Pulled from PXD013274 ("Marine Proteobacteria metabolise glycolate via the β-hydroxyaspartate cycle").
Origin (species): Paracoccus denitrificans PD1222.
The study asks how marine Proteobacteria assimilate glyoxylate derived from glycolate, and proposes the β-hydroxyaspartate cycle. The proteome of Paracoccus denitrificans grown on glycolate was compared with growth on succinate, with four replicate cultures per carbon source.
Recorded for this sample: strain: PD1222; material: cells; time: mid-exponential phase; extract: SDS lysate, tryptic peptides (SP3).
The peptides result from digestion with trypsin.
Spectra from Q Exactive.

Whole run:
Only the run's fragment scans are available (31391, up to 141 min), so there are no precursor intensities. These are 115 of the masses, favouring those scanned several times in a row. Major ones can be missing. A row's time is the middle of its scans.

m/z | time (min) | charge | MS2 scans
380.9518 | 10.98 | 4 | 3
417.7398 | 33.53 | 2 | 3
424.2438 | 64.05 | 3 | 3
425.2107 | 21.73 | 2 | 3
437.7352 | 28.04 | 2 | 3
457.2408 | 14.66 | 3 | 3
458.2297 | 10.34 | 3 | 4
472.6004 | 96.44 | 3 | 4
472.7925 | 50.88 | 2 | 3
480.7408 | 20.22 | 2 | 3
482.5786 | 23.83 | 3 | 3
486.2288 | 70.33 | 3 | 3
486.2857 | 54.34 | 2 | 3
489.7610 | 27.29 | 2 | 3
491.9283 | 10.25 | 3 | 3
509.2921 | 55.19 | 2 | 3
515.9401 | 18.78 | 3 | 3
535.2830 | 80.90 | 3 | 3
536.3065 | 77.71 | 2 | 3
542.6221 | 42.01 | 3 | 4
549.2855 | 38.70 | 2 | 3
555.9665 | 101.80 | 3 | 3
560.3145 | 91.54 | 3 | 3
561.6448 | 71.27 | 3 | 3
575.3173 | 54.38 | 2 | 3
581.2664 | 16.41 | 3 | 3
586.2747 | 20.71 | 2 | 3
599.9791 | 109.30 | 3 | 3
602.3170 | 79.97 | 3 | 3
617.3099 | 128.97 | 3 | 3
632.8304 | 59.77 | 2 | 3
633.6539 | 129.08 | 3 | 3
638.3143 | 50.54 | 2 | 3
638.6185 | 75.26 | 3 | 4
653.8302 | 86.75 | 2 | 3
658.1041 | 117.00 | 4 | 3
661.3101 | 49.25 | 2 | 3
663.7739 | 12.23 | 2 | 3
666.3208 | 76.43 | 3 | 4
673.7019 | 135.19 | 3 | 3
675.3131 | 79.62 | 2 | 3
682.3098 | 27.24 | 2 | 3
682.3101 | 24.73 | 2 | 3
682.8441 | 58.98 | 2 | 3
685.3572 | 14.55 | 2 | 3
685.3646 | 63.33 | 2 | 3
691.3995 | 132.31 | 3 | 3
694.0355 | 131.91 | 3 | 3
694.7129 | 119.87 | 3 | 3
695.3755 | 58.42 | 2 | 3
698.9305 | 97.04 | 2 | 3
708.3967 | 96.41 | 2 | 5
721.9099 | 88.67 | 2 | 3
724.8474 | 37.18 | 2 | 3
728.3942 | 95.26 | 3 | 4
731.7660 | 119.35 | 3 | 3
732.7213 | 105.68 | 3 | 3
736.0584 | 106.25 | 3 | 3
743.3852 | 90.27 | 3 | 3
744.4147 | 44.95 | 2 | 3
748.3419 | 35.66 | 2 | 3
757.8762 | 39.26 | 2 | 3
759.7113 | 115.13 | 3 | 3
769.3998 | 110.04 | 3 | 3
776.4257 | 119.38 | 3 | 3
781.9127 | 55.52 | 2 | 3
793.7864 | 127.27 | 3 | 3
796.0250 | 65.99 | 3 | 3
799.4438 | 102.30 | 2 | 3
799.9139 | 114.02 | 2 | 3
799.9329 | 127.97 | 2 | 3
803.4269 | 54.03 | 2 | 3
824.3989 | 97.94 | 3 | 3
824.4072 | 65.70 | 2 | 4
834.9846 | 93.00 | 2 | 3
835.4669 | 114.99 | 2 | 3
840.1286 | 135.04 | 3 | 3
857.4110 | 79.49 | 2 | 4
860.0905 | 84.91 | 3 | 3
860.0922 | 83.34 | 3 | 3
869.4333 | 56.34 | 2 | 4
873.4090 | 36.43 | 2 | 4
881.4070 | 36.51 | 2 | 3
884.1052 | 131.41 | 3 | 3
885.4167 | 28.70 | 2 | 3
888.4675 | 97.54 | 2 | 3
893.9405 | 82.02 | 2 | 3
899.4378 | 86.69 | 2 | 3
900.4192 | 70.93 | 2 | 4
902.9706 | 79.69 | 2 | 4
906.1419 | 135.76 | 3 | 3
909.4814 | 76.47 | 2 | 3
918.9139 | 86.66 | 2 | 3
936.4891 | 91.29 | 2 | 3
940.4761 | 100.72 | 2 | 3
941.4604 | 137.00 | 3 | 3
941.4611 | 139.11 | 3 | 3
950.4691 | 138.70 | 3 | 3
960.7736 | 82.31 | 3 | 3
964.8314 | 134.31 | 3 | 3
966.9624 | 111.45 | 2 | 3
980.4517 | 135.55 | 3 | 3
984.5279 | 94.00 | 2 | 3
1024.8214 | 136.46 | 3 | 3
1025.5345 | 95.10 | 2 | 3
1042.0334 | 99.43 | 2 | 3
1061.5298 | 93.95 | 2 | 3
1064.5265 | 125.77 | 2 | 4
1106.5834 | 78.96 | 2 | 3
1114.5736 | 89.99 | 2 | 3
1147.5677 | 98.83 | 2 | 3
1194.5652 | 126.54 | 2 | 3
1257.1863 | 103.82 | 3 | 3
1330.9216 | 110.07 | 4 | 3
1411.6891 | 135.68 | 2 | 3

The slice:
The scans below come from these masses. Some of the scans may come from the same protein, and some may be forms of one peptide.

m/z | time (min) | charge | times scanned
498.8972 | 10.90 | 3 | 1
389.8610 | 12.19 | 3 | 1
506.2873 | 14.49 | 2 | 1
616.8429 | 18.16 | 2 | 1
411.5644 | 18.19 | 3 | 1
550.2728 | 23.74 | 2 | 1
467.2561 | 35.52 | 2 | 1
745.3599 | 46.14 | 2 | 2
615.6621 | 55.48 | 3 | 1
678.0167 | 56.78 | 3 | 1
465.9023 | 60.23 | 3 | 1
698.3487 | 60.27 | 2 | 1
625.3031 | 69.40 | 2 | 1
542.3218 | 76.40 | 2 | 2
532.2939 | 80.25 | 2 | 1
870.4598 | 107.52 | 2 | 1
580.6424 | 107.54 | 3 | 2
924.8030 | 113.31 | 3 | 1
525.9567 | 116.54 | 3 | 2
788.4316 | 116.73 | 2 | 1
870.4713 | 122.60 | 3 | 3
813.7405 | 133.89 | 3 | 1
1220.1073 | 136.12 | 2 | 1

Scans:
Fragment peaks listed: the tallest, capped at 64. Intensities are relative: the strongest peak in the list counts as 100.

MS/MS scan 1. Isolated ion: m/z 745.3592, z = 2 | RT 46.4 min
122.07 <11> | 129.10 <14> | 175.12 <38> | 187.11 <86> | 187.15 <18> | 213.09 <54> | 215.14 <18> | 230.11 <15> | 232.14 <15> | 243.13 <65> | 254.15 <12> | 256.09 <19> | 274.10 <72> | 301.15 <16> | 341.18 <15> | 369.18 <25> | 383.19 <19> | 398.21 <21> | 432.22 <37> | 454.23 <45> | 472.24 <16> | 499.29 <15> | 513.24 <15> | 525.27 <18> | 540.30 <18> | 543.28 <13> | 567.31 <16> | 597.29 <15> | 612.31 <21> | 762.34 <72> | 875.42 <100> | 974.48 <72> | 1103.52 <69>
ID: GDTIEVINTDAEGR
Probability: 99%
Explained peaks: 875.42 [y_8], 974.48 [y_9], 274.10 [b_3], 762.34 [y_7], 1103.52 [y_10], 243.13 [int. IE], 175.12 [y_1], 432.22 [y_4], 369.18 [b_4-H2O], 256.09 [b_3-H2O], 215.14 [int. TI], 187.15 [int. TI-CO], 597.29 [b_6-H2O], 232.14 [y_2]

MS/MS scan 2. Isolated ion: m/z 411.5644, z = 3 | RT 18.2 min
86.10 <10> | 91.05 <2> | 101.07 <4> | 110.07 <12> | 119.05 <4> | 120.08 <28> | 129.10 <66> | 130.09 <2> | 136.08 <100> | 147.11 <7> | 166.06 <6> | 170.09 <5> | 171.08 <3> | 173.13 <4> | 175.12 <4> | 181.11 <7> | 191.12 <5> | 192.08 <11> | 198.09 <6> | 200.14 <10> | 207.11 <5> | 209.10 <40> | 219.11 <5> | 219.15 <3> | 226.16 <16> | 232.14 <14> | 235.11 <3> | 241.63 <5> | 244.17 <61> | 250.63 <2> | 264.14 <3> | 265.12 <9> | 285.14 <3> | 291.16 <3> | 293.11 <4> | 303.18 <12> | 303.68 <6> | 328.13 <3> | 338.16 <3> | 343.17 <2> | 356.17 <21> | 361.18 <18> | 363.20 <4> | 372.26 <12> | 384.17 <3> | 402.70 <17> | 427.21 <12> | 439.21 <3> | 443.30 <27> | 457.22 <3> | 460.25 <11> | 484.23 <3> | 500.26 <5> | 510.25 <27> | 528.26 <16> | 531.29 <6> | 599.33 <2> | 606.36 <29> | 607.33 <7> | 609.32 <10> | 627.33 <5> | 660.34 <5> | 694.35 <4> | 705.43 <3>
ID: AHFATVYAKPK
Probability: 99%
Explained peaks: 136.08 [imm(Y)], 129.10 [y_1-H2O], 244.17 [y_2], 209.10 [b_2], 606.36 [y_5], 120.08 [imm(F)], 510.25 [b_5-H2O], 443.30 [y_4], 356.17 [b_3], 226.16 [y_2-H2O], 528.26 [b_5], 427.21 [b_4], 110.07 [imm(H)], 372.26 [y_3], 200.14 [int. AK], 609.32 [b_6-H2O], 181.11 [a_2], 147.11 [y_1], 303.68 [y_5²⁺], 207.11 [int. YA-CO], 500.26 [a_5], 219.11 [int. FA], 627.33 [b_6], 191.12 [int. FA-CO], 363.20 [int. YAK], 705.43 [y_6], 235.11 [int. YA], 285.14 [int. HF], 338.16 [b_3-H2O], 457.22 [int. HFAT], 599.33 [a_6], 130.09 [y_1-NH3]

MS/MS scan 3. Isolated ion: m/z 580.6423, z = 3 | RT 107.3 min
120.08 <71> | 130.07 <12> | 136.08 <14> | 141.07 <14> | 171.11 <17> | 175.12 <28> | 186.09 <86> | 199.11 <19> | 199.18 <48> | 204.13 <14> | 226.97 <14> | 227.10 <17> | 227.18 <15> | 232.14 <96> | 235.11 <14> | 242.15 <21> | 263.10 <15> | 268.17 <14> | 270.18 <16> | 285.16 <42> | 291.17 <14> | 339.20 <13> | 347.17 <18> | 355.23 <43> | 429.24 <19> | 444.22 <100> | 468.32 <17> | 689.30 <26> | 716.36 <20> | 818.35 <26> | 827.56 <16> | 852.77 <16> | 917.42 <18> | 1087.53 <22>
ID: ANVVGLVGLVENMPDGR
Probability: 99%
Explained peaks: 444.22 [y_4], 232.14 [y_2], 186.09 [b_2], 285.16 [b_3], 175.12 [y_1], 818.35 [y_7], 689.30 [y_6], 1087.53 [y_10], 347.17 [y_3], 917.42 [y_8], 171.11 [int. GL], 270.18 [int. VGL]

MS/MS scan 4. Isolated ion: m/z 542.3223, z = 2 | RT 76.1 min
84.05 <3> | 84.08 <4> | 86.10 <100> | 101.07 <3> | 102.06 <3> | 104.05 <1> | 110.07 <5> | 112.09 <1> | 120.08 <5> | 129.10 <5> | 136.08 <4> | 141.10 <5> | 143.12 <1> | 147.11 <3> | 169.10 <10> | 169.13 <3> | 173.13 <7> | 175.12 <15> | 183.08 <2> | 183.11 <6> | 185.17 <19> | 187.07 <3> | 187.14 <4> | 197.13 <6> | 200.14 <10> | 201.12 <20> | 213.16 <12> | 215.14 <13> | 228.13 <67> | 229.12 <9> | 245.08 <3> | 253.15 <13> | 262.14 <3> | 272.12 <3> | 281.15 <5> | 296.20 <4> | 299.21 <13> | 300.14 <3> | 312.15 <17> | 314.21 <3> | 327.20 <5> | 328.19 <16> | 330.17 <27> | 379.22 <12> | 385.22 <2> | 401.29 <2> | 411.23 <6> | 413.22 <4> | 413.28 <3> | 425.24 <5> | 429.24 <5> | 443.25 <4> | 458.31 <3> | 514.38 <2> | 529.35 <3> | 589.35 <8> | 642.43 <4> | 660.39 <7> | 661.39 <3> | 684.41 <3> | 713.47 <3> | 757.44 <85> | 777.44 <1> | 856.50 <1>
ID: GGLVPAMIVAR
Probability: 99%
Explained peaks: 86.10 [imm(L/I)], 757.44 [y_7], 228.13 [b_3], 185.17 [int. LV-CO], 175.12 [y_1], 299.21 [a_4], 379.22 [y_7²⁺], 213.16 [int. LV], 169.10 [int. PA], 200.14 [a_3], 589.35 [y_5], 660.39 [y_6], 197.13 [int. VP], 141.10 [int. PA-CO], 327.20 [b_4], 413.22 [int. PAMI], 300.14 [int. PAM], 169.13 [int. VP-CO], 458.31 [y_4], 104.05 [imm(M)], 112.09 [imm(R-NH3)], 856.50 [y_8]

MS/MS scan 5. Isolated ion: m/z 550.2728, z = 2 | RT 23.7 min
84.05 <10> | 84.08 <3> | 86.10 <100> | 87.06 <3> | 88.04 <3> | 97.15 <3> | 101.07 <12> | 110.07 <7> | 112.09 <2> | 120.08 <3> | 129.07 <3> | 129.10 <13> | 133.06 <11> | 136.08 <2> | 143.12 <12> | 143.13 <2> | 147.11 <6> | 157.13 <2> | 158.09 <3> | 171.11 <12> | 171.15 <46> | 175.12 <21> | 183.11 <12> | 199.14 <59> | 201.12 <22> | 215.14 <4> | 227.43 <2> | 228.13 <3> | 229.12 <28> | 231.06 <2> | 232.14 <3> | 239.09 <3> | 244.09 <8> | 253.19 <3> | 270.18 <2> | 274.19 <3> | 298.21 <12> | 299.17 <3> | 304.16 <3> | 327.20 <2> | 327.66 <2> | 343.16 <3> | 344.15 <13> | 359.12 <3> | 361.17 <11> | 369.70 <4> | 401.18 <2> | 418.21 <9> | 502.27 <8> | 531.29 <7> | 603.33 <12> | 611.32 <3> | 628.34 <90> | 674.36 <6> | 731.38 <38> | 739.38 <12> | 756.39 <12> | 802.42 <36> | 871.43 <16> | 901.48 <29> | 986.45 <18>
ID: LDDQPLNER
Probability: 99%
Explained peaks: 86.10 [imm(L/I)], 628.34 [y_5], 229.12 [b_2], 201.12 [a_2], 175.12 [y_1], 986.45 [y_8], 871.43 [y_7], 344.15 [b_3], 101.07 [imm(Q)], 739.38 [y_6-NH3], 756.39 [y_6], 84.05 [imm(E-H2O)], 418.21 [y_3], 244.09 [int. DQ], 531.29 [y_4], 369.70 [y_6-H2O²⁺], 228.13 [int. LN], 88.04 [imm(D)], 304.16 [y_2], 158.09 [y_1-NH3], 359.12 [int. DDQ], 87.06 [imm(N)], 112.09 [imm(R-NH3)], 231.06 [int. DD], 401.18 [y_3-NH3]
Likely interfering peptide: VVVAGATGNVGR, 2+, precursor 550.31. Ions: 199.14 [b_2], 232.14 [y_2], 298.21 [b_3], 502.27 [y_5], 603.33 [y_6], 674.36 [y_7], 731.38 [y_8], 802.42 [y_9], 901.48 [y_10]

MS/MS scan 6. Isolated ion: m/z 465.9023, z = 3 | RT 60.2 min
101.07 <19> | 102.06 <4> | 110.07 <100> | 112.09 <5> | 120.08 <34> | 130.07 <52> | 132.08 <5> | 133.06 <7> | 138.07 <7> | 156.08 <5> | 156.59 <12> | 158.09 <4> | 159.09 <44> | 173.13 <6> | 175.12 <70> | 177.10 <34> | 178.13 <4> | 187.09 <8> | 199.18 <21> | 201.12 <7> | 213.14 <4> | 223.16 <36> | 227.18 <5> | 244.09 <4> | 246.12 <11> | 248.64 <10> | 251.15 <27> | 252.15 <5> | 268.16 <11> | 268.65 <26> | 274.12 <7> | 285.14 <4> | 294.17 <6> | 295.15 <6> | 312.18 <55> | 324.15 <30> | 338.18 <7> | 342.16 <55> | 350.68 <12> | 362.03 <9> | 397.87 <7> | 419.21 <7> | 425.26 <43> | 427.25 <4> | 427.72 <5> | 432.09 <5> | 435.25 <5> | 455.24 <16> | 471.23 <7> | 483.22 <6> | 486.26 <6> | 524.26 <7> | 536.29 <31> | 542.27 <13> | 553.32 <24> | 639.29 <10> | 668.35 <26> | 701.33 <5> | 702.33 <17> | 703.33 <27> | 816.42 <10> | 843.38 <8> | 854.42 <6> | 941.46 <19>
ID: GFHISWDQLHR
Probability: 99%
Explained peaks: 110.07 [imm(H)], 175.12 [y_1], 342.16 [b_3], 312.18 [y_2], 159.09 [imm(W)], 425.26 [y_3], 223.16 [int. HI-CO], 177.10 [a_2], 120.08 [imm(F)], 536.29 [y_4-NH3], 324.15 [b_3-H2O], 251.15 [int. HI], 668.35 [y_5], 268.65 [y_4-NH3²⁺], 553.32 [y_4], 101.07 [imm(Q)], 941.46 [y_7], 455.24 [b_4], 542.27 [b_5], 156.59 [y_2²⁺], 246.12 [int. SW-CO], 843.38 [b_7], 187.09 [b_2-H2O], 397.87 [y_9³⁺], 201.12 [int. IS], 471.23 [y_7²⁺], 524.26 [b_5-H2O], 338.18 [int. HIS], 419.21 [y_6-NH3²⁺], 274.12 [int. SW], 295.15 [y_2-NH3], 173.13 [int. IS-CO], 854.42 [y_6], 294.17 [y_2-H2O], 427.72 [y_6²⁺], 112.09 [imm(R-NH3)], 213.14 [y_3²⁺], 285.14 [int. FH], 158.09 [y_1-NH3], 427.25 [a_4], 244.09 [int. DQ]

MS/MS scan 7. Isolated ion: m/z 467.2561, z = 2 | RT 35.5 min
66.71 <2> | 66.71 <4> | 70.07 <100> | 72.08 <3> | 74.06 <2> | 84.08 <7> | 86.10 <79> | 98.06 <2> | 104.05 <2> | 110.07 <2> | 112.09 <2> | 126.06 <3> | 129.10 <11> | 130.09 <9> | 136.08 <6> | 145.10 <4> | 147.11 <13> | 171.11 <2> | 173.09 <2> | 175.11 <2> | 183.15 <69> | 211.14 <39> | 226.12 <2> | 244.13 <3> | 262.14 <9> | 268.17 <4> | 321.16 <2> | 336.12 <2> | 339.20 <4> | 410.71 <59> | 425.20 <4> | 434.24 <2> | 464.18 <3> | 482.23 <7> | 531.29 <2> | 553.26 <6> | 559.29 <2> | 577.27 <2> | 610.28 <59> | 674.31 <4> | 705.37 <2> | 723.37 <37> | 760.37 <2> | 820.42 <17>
ID: LPLGAGYDK
Probability: 99%
Explained peaks: 70.07 [imm(P)], 86.10 [imm(L/I)], 183.15 [a_2], 610.28 [y_6], 410.71 [y_8²⁺], 211.14 [b_2], 723.37 [y_7], 820.42 [y_8], 147.11 [y_1], 129.10 [y_1-H2O], 130.09 [y_1-NH3], 262.14 [y_2], 84.08 [imm(K-NH3)], 482.23 [y_4], 553.26 [y_5], 136.08 [imm(Y)], 268.17 [int. PLG], 339.20 [int. PLGA], 425.20 [y_3], 244.13 [y_2-H2O], 336.12 [int. GYD], 171.11 [int. LG], 559.29 [int. PLGAGY]

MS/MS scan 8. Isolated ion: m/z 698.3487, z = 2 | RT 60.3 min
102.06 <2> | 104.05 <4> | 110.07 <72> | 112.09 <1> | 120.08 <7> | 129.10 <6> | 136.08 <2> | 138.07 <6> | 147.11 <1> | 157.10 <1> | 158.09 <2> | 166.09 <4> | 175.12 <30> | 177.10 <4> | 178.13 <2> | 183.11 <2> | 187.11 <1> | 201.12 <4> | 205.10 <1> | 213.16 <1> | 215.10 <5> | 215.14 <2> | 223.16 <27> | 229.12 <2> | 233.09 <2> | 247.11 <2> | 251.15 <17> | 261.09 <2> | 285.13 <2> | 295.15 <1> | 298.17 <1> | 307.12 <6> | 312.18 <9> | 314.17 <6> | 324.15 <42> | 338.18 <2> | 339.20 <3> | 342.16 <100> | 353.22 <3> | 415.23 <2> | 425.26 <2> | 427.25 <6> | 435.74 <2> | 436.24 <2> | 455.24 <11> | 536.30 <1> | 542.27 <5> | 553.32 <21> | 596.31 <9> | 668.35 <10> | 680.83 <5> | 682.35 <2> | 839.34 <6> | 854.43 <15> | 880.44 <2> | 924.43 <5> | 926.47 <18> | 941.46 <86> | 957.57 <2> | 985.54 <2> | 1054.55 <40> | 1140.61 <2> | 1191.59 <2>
Same neutral mass as scan 6, at another charge and at about the same time. Recurring here: scan 6's b_5, y_1, y_2, y_3, y_4, y_5, y_6 and y_7.
ID: GFHISWDQLHR
Probability: 99%
Explained peaks: 342.16 [b_3], 941.46 [y_7], 110.07 [imm(H)], 324.15 [b_3-H2O], 1054.55 [y_8], 175.12 [y_1], 223.16 [int. HI-CO], 553.32 [y_4], 251.15 [int. HI], 854.43 [y_6], 455.24 [b_4], 668.35 [y_5], 596.31 [y_9²⁺], 312.18 [y_2], 120.08 [imm(F)], 427.25 [a_4], 924.43 [y_7-NH3], 542.27 [b_5], 201.12 [int. IS], 177.10 [a_2], 425.26 [y_3], 285.13 [int. FH], 183.11 [int. IS-H2O], 338.18 [int. HIS], 158.09 [y_1-NH3], 536.30 [y_4-NH3], 205.10 [b_2], 112.09 [imm(R-NH3)], 295.15 [y_2-NH3]

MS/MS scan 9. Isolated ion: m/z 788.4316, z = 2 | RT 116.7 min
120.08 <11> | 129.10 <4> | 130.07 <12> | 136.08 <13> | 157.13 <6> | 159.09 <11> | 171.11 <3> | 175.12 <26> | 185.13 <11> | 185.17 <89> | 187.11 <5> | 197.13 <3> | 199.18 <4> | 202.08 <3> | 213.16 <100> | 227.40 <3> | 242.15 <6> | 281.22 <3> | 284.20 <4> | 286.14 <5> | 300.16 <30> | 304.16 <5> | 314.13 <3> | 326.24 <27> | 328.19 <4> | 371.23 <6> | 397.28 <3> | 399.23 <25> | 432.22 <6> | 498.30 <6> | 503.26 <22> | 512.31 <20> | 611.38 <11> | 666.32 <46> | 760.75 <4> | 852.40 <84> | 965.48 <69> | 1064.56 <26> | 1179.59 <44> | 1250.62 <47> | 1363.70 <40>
ID: LVLADVLWYAQER
Probability: 99%
Explained peaks: 213.16 [b_2], 185.17 [a_2], 852.40 [y_6], 965.48 [y_7], 1250.62 [y_10], 666.32 [y_5], 1179.59 [y_9], 1363.70 [y_11], 300.16 [int. LAD], 326.24 [b_3], 1064.56 [y_8], 175.12 [y_1], 399.23 [int. VLAD], 503.26 [y_4], 512.31 [b_5], 136.08 [imm(Y)], 611.38 [b_6], 159.09 [imm(W)], 185.13 [int. LA], 432.22 [y_3], 157.13 [int. LA-CO], 304.16 [y_2], 286.14 [int. ADV], 284.20 [int. VLA], 328.19 [int. DVL], 397.28 [b_4]

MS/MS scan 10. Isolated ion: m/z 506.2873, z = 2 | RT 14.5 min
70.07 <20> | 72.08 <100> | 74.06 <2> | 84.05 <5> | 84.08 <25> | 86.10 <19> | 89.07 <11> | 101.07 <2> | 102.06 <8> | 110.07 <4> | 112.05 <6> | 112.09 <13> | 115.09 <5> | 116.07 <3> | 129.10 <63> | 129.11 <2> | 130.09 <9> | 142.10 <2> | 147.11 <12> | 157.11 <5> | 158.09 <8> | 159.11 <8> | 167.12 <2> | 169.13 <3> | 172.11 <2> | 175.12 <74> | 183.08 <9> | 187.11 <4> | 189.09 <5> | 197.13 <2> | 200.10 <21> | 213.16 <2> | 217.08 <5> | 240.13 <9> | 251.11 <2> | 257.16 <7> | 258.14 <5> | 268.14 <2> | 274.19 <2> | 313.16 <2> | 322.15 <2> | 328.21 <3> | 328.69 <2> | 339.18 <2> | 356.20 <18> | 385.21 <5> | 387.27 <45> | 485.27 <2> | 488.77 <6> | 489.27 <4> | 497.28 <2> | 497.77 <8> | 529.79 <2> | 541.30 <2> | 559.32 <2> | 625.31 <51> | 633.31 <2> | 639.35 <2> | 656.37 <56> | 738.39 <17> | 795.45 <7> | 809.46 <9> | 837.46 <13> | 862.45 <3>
ID: AQRPGDIVR
Probability: 99%
Explained peaks: 72.08 [imm(V)], 175.12 [y_1], 656.37 [y_6], 625.31 [b_6], 387.27 [y_3], 200.10 [b_2], 70.07 [imm(P)], 86.10 [imm(L/I)], 356.20 [b_3], 738.39 [b_7], 112.09 [imm(R-NH3)], 837.46 [b_8], 183.08 [b_2-NH3], 809.46 [a_8], 497.77 [precursor-NH3²⁺], 158.09 [y_1-NH3], 795.45 [y_7-NH3], 257.16 [y_2-NH3], 157.11 [y_1-H2O], 385.21 [int. GDIV], 84.05 [imm(Q-NH3)], 328.21 [a_3], 339.18 [b_3-NH3], 129.11 [imm(R)], 328.69 [y_6²⁺], 497.28 [precursor-H2O²⁺], 485.27 [y_4-NH3], 101.07 [imm(Q)], 639.35 [y_6-NH3], 213.16 [int. IV], 172.11 [a_2], 274.19 [y_2], 559.32 [y_5], 313.16 [b_6²⁺]

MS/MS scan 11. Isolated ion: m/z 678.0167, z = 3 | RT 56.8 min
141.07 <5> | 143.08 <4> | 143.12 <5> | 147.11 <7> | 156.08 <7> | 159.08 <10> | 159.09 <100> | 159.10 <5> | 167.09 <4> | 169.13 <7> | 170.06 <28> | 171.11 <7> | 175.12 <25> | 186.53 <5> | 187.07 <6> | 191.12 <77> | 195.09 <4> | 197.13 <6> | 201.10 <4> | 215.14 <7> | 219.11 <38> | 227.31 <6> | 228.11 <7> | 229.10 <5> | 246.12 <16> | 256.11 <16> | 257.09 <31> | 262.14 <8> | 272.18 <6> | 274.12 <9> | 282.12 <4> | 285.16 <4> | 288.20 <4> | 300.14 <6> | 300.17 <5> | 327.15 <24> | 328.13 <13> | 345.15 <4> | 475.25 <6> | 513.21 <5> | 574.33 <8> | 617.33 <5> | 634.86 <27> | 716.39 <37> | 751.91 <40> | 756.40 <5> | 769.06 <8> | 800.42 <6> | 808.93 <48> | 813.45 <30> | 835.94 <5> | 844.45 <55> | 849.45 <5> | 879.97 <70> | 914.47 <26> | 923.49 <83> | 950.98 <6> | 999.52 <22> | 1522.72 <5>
ID: WSAANAYLRPAQETGQLR
Probability: 99%
Explained peaks: 159.09 [imm(W)], 923.49 [y_17²⁺], 879.97 [y_16²⁺], 844.45 [y_15²⁺], 808.93 [y_14²⁺], 751.91 [y_13²⁺], 716.39 [y_12²⁺], 634.86 [y_11²⁺], 914.47 [y_17-H2O²⁺], 175.12 [y_1], 327.15 [b_3-H2O], 999.52 [y_9], 256.11 [b_2-H2O], 246.12 [a_2], 274.12 [b_2], 574.33 [y_5], 800.42 [y_14-NH3²⁺], 513.21 [b_5-NH3], 835.94 [y_15-NH3²⁺], 288.20 [y_2], 345.15 [b_3], 143.08 [int. AA]

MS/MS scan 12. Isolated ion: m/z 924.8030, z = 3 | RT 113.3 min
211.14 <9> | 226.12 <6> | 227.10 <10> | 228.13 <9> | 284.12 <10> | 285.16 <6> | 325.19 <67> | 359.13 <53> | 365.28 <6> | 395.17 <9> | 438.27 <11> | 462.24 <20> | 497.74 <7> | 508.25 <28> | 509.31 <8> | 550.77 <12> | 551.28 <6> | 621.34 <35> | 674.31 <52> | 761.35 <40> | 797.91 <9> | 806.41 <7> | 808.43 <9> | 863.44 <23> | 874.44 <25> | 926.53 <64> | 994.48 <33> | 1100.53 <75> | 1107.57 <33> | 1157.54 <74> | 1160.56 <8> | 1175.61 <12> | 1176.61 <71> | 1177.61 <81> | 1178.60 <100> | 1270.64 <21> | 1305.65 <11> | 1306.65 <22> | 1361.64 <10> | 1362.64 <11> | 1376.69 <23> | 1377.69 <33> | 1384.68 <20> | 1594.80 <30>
ID: AADHILGQGMLAPLNLGPEISPDWEK
Probability: 99%
Explained peaks: 1178.60 [b_12], 1100.53 [y_9], 1157.54 [y_10], 325.19 [int. PLN], 674.31 [y_5], 761.35 [y_6], 621.34 [b_6], 1107.57 [b_11], 994.48 [b_10], 1594.80 [y_14], 508.25 [b_5], 874.44 [y_7], 863.44 [b_9], 1306.65 [y_24-H2O²⁺], 1270.64 [y_11], 462.24 [y_3], 1384.68 [y_12], 550.77 [y_9²⁺], 438.27 [int. PLNL], 227.10 [int. PE], 284.12 [int. GPE], 228.13 [int. LN], 211.14 [int. PL], 797.91 [y_14²⁺], 808.43 [b_16²⁺], 395.17 [b_4], 497.74 [b_10²⁺], 806.41 [b_8], 285.16 [int. NLG]

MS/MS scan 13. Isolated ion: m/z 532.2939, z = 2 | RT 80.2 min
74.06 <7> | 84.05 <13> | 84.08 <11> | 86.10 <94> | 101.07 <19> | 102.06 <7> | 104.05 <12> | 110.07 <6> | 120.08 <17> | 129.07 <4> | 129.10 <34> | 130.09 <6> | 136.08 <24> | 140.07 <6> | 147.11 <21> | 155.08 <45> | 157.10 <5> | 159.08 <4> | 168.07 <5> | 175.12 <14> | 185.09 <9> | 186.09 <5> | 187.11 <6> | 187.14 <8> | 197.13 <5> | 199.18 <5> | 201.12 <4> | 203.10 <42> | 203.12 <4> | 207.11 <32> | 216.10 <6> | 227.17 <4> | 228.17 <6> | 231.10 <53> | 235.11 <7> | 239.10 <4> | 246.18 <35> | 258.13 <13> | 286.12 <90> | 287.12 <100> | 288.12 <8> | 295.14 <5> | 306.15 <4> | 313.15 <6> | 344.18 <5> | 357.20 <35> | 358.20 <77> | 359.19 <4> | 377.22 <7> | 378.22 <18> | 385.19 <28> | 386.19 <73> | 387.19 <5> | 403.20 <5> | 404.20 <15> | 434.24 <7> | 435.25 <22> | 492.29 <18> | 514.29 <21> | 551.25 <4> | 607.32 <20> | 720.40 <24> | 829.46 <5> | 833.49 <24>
ID: TEILDAFVR
Probability: 99%
Explained peaks: 86.10 [imm(L/I)], 231.10 [b_2], 203.10 [a_2], 833.49 [y_7], 720.40 [y_6], 607.32 [y_5], 492.29 [y_4], 120.08 [imm(F)], 175.12 [y_1], 84.05 [imm(E-H2O)], 74.06 [a_1], 102.06 [imm(E)], 344.18 [b_3]

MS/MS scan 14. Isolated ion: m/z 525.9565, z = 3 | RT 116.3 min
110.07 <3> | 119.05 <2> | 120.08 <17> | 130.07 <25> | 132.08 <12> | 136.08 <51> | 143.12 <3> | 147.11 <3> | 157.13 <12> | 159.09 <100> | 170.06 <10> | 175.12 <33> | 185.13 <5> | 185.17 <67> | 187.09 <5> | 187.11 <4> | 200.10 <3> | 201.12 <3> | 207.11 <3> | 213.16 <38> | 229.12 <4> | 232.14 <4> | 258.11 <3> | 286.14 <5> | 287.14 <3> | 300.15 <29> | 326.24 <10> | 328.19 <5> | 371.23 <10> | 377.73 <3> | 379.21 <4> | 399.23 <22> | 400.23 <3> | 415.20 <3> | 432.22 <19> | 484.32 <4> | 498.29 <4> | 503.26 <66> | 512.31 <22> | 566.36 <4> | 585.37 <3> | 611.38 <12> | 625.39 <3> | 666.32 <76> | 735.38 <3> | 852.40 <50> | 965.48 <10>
Same neutral mass as scan 9, at another charge and at about the same time. The peaks in common include scan 9's b_3, b_5, b_6, y_1, y_3, y_4, y_5 and y_6.
ID: LVLADVLWYAQER
Probability: 99%
Explained peaks: 159.09 [imm(W)], 666.32 [y_5], 185.17 [a_2], 503.26 [y_4], 136.08 [imm(Y)], 852.40 [y_6], 213.16 [b_2], 175.12 [y_1], 300.15 [int. LAD], 512.31 [b_5], 399.23 [int. VLAD], 432.22 [y_3], 157.13 [int. LA-CO], 611.38 [b_6], 326.24 [b_3], 185.13 [int. LA], 328.19 [int. DVL], 286.14 [int. ADV], 258.11 [int. QE], 415.20 [y_3-NH3], 287.14 [y_2-NH3], 200.10 [int. AQ]

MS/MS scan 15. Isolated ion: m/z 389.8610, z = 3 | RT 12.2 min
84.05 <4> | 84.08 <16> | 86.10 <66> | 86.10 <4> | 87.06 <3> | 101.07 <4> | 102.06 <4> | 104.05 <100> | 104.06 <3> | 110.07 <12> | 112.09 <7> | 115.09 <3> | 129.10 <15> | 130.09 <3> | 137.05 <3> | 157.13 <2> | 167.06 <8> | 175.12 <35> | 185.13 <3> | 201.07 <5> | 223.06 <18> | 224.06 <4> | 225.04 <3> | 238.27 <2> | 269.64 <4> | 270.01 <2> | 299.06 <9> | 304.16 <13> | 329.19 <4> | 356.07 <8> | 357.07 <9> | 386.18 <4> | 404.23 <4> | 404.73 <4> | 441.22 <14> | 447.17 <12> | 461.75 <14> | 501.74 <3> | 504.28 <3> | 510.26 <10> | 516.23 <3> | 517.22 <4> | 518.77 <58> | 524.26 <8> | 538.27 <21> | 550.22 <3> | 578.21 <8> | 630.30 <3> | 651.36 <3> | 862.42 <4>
ID: MNDRLPHER
Probability: 99%
Explained peaks: 104.05 [imm(M)], 86.10 [imm(L/I)], 518.77 [y_8²⁺], 175.12 [y_1], 538.27 [y_4], 441.22 [y_3], 461.75 [y_7²⁺], 304.16 [y_2], 110.07 [imm(H)], 510.26 [y_8-NH3²⁺], 112.09 [imm(R-NH3)], 84.05 [imm(E-H2O)], 269.64 [y_4²⁺], 404.23 [y_6²⁺], 517.22 [b_4], 386.18 [int. NDR], 102.06 [imm(E)], 630.30 [b_5], 651.36 [y_5], 87.06 [imm(N)]

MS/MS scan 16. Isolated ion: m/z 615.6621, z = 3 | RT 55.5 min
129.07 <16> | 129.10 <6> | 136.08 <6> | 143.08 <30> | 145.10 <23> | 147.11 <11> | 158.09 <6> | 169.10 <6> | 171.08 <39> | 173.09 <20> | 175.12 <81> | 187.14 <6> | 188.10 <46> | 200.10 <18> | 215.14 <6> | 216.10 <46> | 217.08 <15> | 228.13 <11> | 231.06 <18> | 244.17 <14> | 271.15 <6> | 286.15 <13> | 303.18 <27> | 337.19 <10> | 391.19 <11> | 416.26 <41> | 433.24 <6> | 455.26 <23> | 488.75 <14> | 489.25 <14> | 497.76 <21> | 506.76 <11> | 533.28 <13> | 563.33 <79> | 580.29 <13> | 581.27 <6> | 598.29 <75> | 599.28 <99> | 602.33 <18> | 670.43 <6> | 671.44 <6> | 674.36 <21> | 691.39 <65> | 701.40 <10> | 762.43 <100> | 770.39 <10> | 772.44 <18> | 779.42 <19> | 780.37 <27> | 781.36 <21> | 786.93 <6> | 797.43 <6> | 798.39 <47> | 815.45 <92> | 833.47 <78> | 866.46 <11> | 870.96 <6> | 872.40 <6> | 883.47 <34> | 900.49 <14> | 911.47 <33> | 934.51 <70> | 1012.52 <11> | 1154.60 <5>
ID: NTGGRPAGSITAAQFLQR
Probability: 99%
Explained peaks: 762.43 [y_6], 815.45 [y_16²⁺], 175.12 [y_1], 563.33 [y_4], 833.47 [y_7], 934.51 [y_8], 691.39 [y_5], 798.39 [b_9], 188.10 [a_2], 216.10 [b_2], 416.26 [y_3], 883.47 [a_10], 911.47 [b_10], 143.08 [int. AA], 780.37 [b_9-H2O], 303.18 [y_2], 145.10 [int. TA-CO], 674.36 [y_5-NH3], 497.76 [b_11-H2O²⁺], 781.36 [b_9-NH3], 173.09 [int. TA], 200.10 [int. AQ], 129.07 [int. AG], 286.15 [y_2-NH3], 533.28 [b_12-H2O²⁺], 506.76 [b_11²⁺], 1012.52 [b_11], 770.39 [a_9], 271.15 [int. GGR], 215.14 [int. IT], 158.09 [y_1-NH3], 169.10 [int. PA], 786.93 [y_15²⁺], 187.14 [int. IT-CO], 1154.60 [b_13]

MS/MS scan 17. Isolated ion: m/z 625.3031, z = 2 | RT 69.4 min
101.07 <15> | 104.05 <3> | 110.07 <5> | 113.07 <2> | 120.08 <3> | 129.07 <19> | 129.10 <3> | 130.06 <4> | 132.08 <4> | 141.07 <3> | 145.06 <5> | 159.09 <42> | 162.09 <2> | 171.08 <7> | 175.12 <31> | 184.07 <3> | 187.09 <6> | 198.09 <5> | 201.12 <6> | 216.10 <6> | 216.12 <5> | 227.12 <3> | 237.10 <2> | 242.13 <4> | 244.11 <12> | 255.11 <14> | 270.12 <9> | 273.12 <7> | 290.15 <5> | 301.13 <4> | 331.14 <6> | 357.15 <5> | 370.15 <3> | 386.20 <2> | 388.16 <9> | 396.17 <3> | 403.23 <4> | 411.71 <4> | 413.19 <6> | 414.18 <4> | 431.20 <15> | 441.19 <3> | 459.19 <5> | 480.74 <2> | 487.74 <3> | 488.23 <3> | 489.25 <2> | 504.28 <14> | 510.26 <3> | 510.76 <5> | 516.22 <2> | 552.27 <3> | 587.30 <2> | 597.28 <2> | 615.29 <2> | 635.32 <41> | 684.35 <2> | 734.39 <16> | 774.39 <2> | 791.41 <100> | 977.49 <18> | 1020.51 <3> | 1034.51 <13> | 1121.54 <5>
ID: GASGWGVMTLDR
Probability: 99%
Explained peaks: 791.41 [y_7], 159.09 [imm(W)], 635.32 [y_5], 175.12 [y_1], 129.07 [b_2], 977.49 [y_8], 734.39 [y_6], 101.07 [a_2], 504.28 [y_4], 255.11 [b_4-H2O], 1034.51 [y_9], 244.11 [int. GW], 388.16 [int. SGWG], 273.12 [b_4], 216.10 [b_3], 331.14 [int. SGW], 1121.54 [y_10], 198.09 [b_3-H2O], 145.06 [int. SG], 290.15 [y_2], 403.23 [y_3], 301.13 [int. GWG], 441.19 [b_5-H2O], 488.23 [a_6], 104.05 [imm(M)], 552.27 [y_10-H2O²⁺], 489.25 [y_8²⁺], 480.74 [y_8-NH3²⁺], 597.28 [b_7-H2O], 516.22 [b_6], 615.29 [b_7], 774.39 [y_7-NH3], 386.20 [y_3-NH3]

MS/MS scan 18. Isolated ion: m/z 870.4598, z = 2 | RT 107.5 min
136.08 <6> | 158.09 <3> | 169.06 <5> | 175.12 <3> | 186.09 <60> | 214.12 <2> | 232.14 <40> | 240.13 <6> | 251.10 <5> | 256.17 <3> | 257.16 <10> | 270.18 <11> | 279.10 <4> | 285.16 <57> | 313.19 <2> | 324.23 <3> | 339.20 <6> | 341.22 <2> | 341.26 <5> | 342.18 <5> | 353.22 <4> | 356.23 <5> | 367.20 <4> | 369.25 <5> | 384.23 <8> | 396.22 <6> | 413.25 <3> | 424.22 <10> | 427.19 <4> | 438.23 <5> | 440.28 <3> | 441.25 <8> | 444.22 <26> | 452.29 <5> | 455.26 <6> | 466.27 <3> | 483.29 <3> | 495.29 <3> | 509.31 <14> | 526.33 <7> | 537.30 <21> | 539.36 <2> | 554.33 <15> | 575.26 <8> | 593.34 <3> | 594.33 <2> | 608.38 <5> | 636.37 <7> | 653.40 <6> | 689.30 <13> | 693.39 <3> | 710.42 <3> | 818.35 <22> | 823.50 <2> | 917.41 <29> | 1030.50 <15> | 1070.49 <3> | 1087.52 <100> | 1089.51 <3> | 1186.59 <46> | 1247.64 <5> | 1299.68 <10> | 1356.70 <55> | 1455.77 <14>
The same neutral mass as scan 3, in a different charge state and at about the same time. Shared peaks include scan 3's b_3, y_1, y_2, y_4, y_6, y_7, y_8 and y_10.
ID: ANVVGLVGLVENMPDGR
Probability: 98%
Explained peaks: 1087.52 [y_10], 186.09 [b_2], 285.16 [b_3], 1356.70 [y_13], 1186.59 [y_11], 232.14 [y_2], 917.41 [y_8], 444.22 [y_4], 818.35 [y_7], 537.30 [b_6-NH3], 1030.50 [y_9], 554.33 [b_6], 1455.77 [y_14], 689.30 [y_6], 270.18 [int. VGL], 424.22 [b_5-NH3], 1299.68 [y_12], 257.16 [a_3], 384.23 [b_4], 441.25 [b_5], 575.26 [y_5], 636.37 [b_7-NH3], 526.33 [a_6], 653.40 [b_7], 369.25 [int. VVGL], 169.06 [b_2-NH3], 356.23 [a_4], 427.19 [y_4-NH3], 367.20 [b_4-NH3], 710.42 [b_8], 413.25 [a_5], 175.12 [y_1], 1070.49 [y_10-NH3], 693.39 [b_8-NH3], 158.09 [a_2], 256.17 [int. VVG], 214.12 [int. NV], 823.50 [b_9], 313.19 [int. NVV]

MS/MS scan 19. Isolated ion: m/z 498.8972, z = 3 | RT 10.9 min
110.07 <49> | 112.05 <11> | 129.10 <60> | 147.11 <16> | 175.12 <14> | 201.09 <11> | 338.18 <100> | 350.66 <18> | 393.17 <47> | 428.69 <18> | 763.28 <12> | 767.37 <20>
ID: RMESSHGAVSDYR
Probability: 90%
Explained peaks: 338.18 [y_2], 110.07 [imm(H)], 393.17 [b_7²⁺], 767.37 [y_7], 428.69 [b_8²⁺], 175.12 [y_1]

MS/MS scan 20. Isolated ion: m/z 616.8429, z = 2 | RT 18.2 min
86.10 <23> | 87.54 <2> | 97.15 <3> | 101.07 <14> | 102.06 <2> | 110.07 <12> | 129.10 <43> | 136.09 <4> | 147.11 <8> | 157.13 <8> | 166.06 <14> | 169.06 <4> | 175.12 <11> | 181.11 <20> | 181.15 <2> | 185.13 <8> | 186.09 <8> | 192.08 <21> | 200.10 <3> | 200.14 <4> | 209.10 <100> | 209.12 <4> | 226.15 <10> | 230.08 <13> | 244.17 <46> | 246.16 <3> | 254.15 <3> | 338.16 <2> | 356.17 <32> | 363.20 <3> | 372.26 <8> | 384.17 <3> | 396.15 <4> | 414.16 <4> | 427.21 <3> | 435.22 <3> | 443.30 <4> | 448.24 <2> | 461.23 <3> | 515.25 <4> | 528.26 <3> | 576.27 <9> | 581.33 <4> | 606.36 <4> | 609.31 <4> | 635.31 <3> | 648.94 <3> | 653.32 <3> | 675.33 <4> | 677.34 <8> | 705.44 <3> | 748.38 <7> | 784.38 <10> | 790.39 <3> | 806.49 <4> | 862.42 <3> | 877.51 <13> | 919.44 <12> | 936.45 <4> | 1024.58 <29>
The same neutral mass as scan 2, in a different charge state and at about the same time. Shared peaks include that scan's b_4, b_5, y_1, y_2, y_3, y_4, y_5 and y_6.
ID: AHFATVYAKPK
Probability: 99%
Explained peaks: 209.10 [b_2], 244.17 [y_2], 129.10 [y_1-H2O], 356.17 [b_3], 1024.58 [y_9], 181.11 [a_2], 877.51 [y_8], 110.07 [imm(H)], 226.15 [y_2-H2O], 147.11 [y_1], 372.26 [y_3], 606.36 [y_5], 609.31 [b_6-H2O], 806.49 [y_7], 200.14 [int. AK], 581.33 [y_10²⁺], 443.30 [y_4], 528.26 [b_5], 790.39 [b_7], 427.21 [b_4], 363.20 [int. YAK], 435.22 [int. ATVY], 705.44 [y_6], 338.16 [b_3-H2O]

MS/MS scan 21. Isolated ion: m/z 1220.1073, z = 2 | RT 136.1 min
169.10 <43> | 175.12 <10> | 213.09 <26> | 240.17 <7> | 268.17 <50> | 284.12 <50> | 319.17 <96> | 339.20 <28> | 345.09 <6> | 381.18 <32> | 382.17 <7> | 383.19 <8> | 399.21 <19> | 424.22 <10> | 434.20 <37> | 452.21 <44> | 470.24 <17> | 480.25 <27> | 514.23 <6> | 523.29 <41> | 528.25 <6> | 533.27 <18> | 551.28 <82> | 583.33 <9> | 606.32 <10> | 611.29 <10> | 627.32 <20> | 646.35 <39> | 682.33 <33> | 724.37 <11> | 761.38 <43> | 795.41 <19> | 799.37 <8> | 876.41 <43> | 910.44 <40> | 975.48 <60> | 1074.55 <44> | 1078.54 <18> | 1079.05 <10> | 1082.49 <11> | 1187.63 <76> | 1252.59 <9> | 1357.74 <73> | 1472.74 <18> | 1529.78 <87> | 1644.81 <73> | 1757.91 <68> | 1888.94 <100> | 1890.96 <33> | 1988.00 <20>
ID: APDPAVMLDGDGILVVDDLVDSGR
Probability: 99%
Explained peaks: 1888.94 [y_18], 319.17 [y_3], 1529.78 [y_15], 551.28 [b_6], 1187.63 [y_11], 1357.74 [y_13], 1644.81 [y_16], 1757.91 [y_17], 975.48 [y_9], 284.12 [b_3], 268.17 [int. PAV], 1074.55 [y_10], 452.21 [b_5], 761.38 [y_7], 169.10 [b_2], 876.41 [y_8], 523.29 [a_6], 910.44 [b_9], 646.35 [y_6], 434.20 [y_4], 682.33 [b_7], 381.18 [b_4], 480.25 [int. PDPAV], 213.09 [int. PD], 1988.00 [y_19], 627.32 [int. PAVMLD], 795.41 [b_8], 399.21 [int. PAVM], 1078.54 [y_21²⁺], 533.27 [y_5], 1472.74 [y_14], 1082.49 [b_11], 611.29 [int. PDPAVM], 424.22 [a_5], 175.12 [y_1], 1252.59 [b_13], 383.19 [int. DPAV]

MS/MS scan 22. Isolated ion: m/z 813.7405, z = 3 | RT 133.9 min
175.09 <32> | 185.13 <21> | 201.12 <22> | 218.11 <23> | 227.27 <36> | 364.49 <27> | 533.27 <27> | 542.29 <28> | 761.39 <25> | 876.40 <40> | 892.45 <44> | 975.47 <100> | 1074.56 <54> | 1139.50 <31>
Same neutral mass as scan 21, in a different charge state, but 2 min earlier. The peaks in common include that scan's y_5, y_7, y_8, y_9 and y_10.
ID: APDPAVMLDGDGILVVDDLVDSGR
Probability: 90%
Explained peaks: 975.47 [y_9], 1074.56 [y_10], 876.40 [y_8], 1139.50 [b_12], 533.27 [y_5], 761.39 [y_7]

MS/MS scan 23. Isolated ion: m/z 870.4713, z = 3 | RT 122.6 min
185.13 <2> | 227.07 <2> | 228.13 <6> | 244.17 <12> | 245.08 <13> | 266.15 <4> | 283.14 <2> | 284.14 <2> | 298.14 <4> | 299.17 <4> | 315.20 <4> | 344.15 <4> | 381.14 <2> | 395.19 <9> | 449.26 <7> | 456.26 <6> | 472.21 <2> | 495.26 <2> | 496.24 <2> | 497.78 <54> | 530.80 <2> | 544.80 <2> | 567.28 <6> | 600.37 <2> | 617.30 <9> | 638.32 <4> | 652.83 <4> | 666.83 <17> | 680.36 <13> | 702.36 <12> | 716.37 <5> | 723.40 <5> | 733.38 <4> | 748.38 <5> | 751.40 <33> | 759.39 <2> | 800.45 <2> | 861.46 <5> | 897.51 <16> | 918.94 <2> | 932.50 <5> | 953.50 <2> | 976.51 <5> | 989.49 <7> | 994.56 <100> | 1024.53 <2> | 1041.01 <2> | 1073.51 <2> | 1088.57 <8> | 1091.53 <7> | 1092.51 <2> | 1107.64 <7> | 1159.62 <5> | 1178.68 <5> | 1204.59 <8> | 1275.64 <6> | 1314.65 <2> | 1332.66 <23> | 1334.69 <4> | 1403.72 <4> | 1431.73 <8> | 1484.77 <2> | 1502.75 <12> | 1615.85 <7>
ID: EDVPWVHLDIAGVALPPAETALAPK
Probability: 99%
Explained peaks: 994.56 [y_10], 497.78 [y_10²⁺], 1332.66 [b_12], 666.83 [b_12²⁺], 897.51 [y_9], 245.08 [b_2], 244.17 [y_2], 1502.75 [b_14], 395.19 [int. PPAE], 1204.59 [b_10], 1431.73 [b_13], 1107.64 [y_11], 1615.85 [b_15], 449.26 [y_9²⁺], 567.28 [int. PPAETA], 228.13 [int. AGV], 1275.64 [b_11], 748.38 [int. PWVHLD], 716.37 [b_13²⁺], 1178.68 [y_12], 266.15 [int. PPA], 315.20 [y_3], 344.15 [b_3], 298.14 [int. PAE], 299.17 [int. AGVA], 638.32 [b_11²⁺], 600.37 [y_6], 800.45 [y_8], 227.07 [b_2-H2O], 1314.65 [b_12-H2O], 185.13 [int. IA], 284.14 [int. PW], 1073.51 [b_9-H2O], 1484.77 [b_14-H2O], 496.24 [int. PPAET]

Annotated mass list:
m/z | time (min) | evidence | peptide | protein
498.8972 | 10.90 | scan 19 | RMESSHGAVSDYR | Choline dehydrogenase (A1B397)
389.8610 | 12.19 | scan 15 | MNDRLPHER | gpt
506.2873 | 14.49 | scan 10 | AQRPGDIVR | pepA
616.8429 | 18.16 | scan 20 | AHFATVYAKPK | gpt
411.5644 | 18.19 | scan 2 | AHFATVYAKPK | gpt
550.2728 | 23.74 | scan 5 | LDDQPLNER | Methyltransferase type 11 (A1BAP6)
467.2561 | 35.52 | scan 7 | LPLGAGYDK | pepA
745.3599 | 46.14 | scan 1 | GDTIEVINTDAEGR | pepA
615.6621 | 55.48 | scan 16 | NTGGRPAGSITAAQFLQR | pepA
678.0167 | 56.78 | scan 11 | WSAANAYLRPAQETGQLR | Choline dehydrogenase (A1B397)
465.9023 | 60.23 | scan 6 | GFHISWDQLHR | gpt
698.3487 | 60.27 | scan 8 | GFHISWDQLHR | gpt
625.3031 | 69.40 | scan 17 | GASGWGVMTLDR | pepA
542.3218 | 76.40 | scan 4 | GGLVPAMIVAR | gpt
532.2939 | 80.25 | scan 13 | TEILDAFVR | Methyltransferase type 11 (A1BAP6)
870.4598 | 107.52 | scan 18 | ANVVGLVGLVENMPDGR | pepA
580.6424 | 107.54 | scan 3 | ANVVGLVGLVENMPDGR | pepA
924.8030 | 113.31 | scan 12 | AADHILGQGMLAPLNLGPEISPDWEK | Choline dehydrogenase (A1B397)
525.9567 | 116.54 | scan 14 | LVLADVLWYAQER | pepA
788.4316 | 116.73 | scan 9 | LVLADVLWYAQER | pepA
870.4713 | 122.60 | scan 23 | EDVPWVHLDIAGVALPPAETALAPK | pepA
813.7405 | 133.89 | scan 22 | APDPAVMLDGDGILVVDDLVDSGR | gpt
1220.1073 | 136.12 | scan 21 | APDPAVMLDGDGILVVDDLVDSGR | gpt

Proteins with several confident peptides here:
- Scans 1, 3, 7, 9, 10, 14, 16, 17, 18 and 23: 8 peptides of Probable cytosol aminopeptidase (pepA, A1B0H0). These scans cover residues 340-365, 369-395, 447-455, 466-483 and 487-523 of its 533 residues.
- Scans 2, 4, 6, 8, 15, 20, 21 and 22: 5 peptides of Xanthine-guanine phosphoribosyltransferase (gpt, A1B0C3). These scans cover residues 1-20, 43-53, 84-107 and 119-129 of its 165 residues.
- Scans 5 and 13: 2 peptides of Methyltransferase type 11 (Pden_4526, A1BAP6). These scans cover residues 142-150 and 219-227 of its 253 residues.
- Scans 11, 12 and 19: 3 peptides of Choline dehydrogenase (Pden_1896, A1B397). These scans cover residues 123-135, 192-209 and 520-545 of its 550 residues.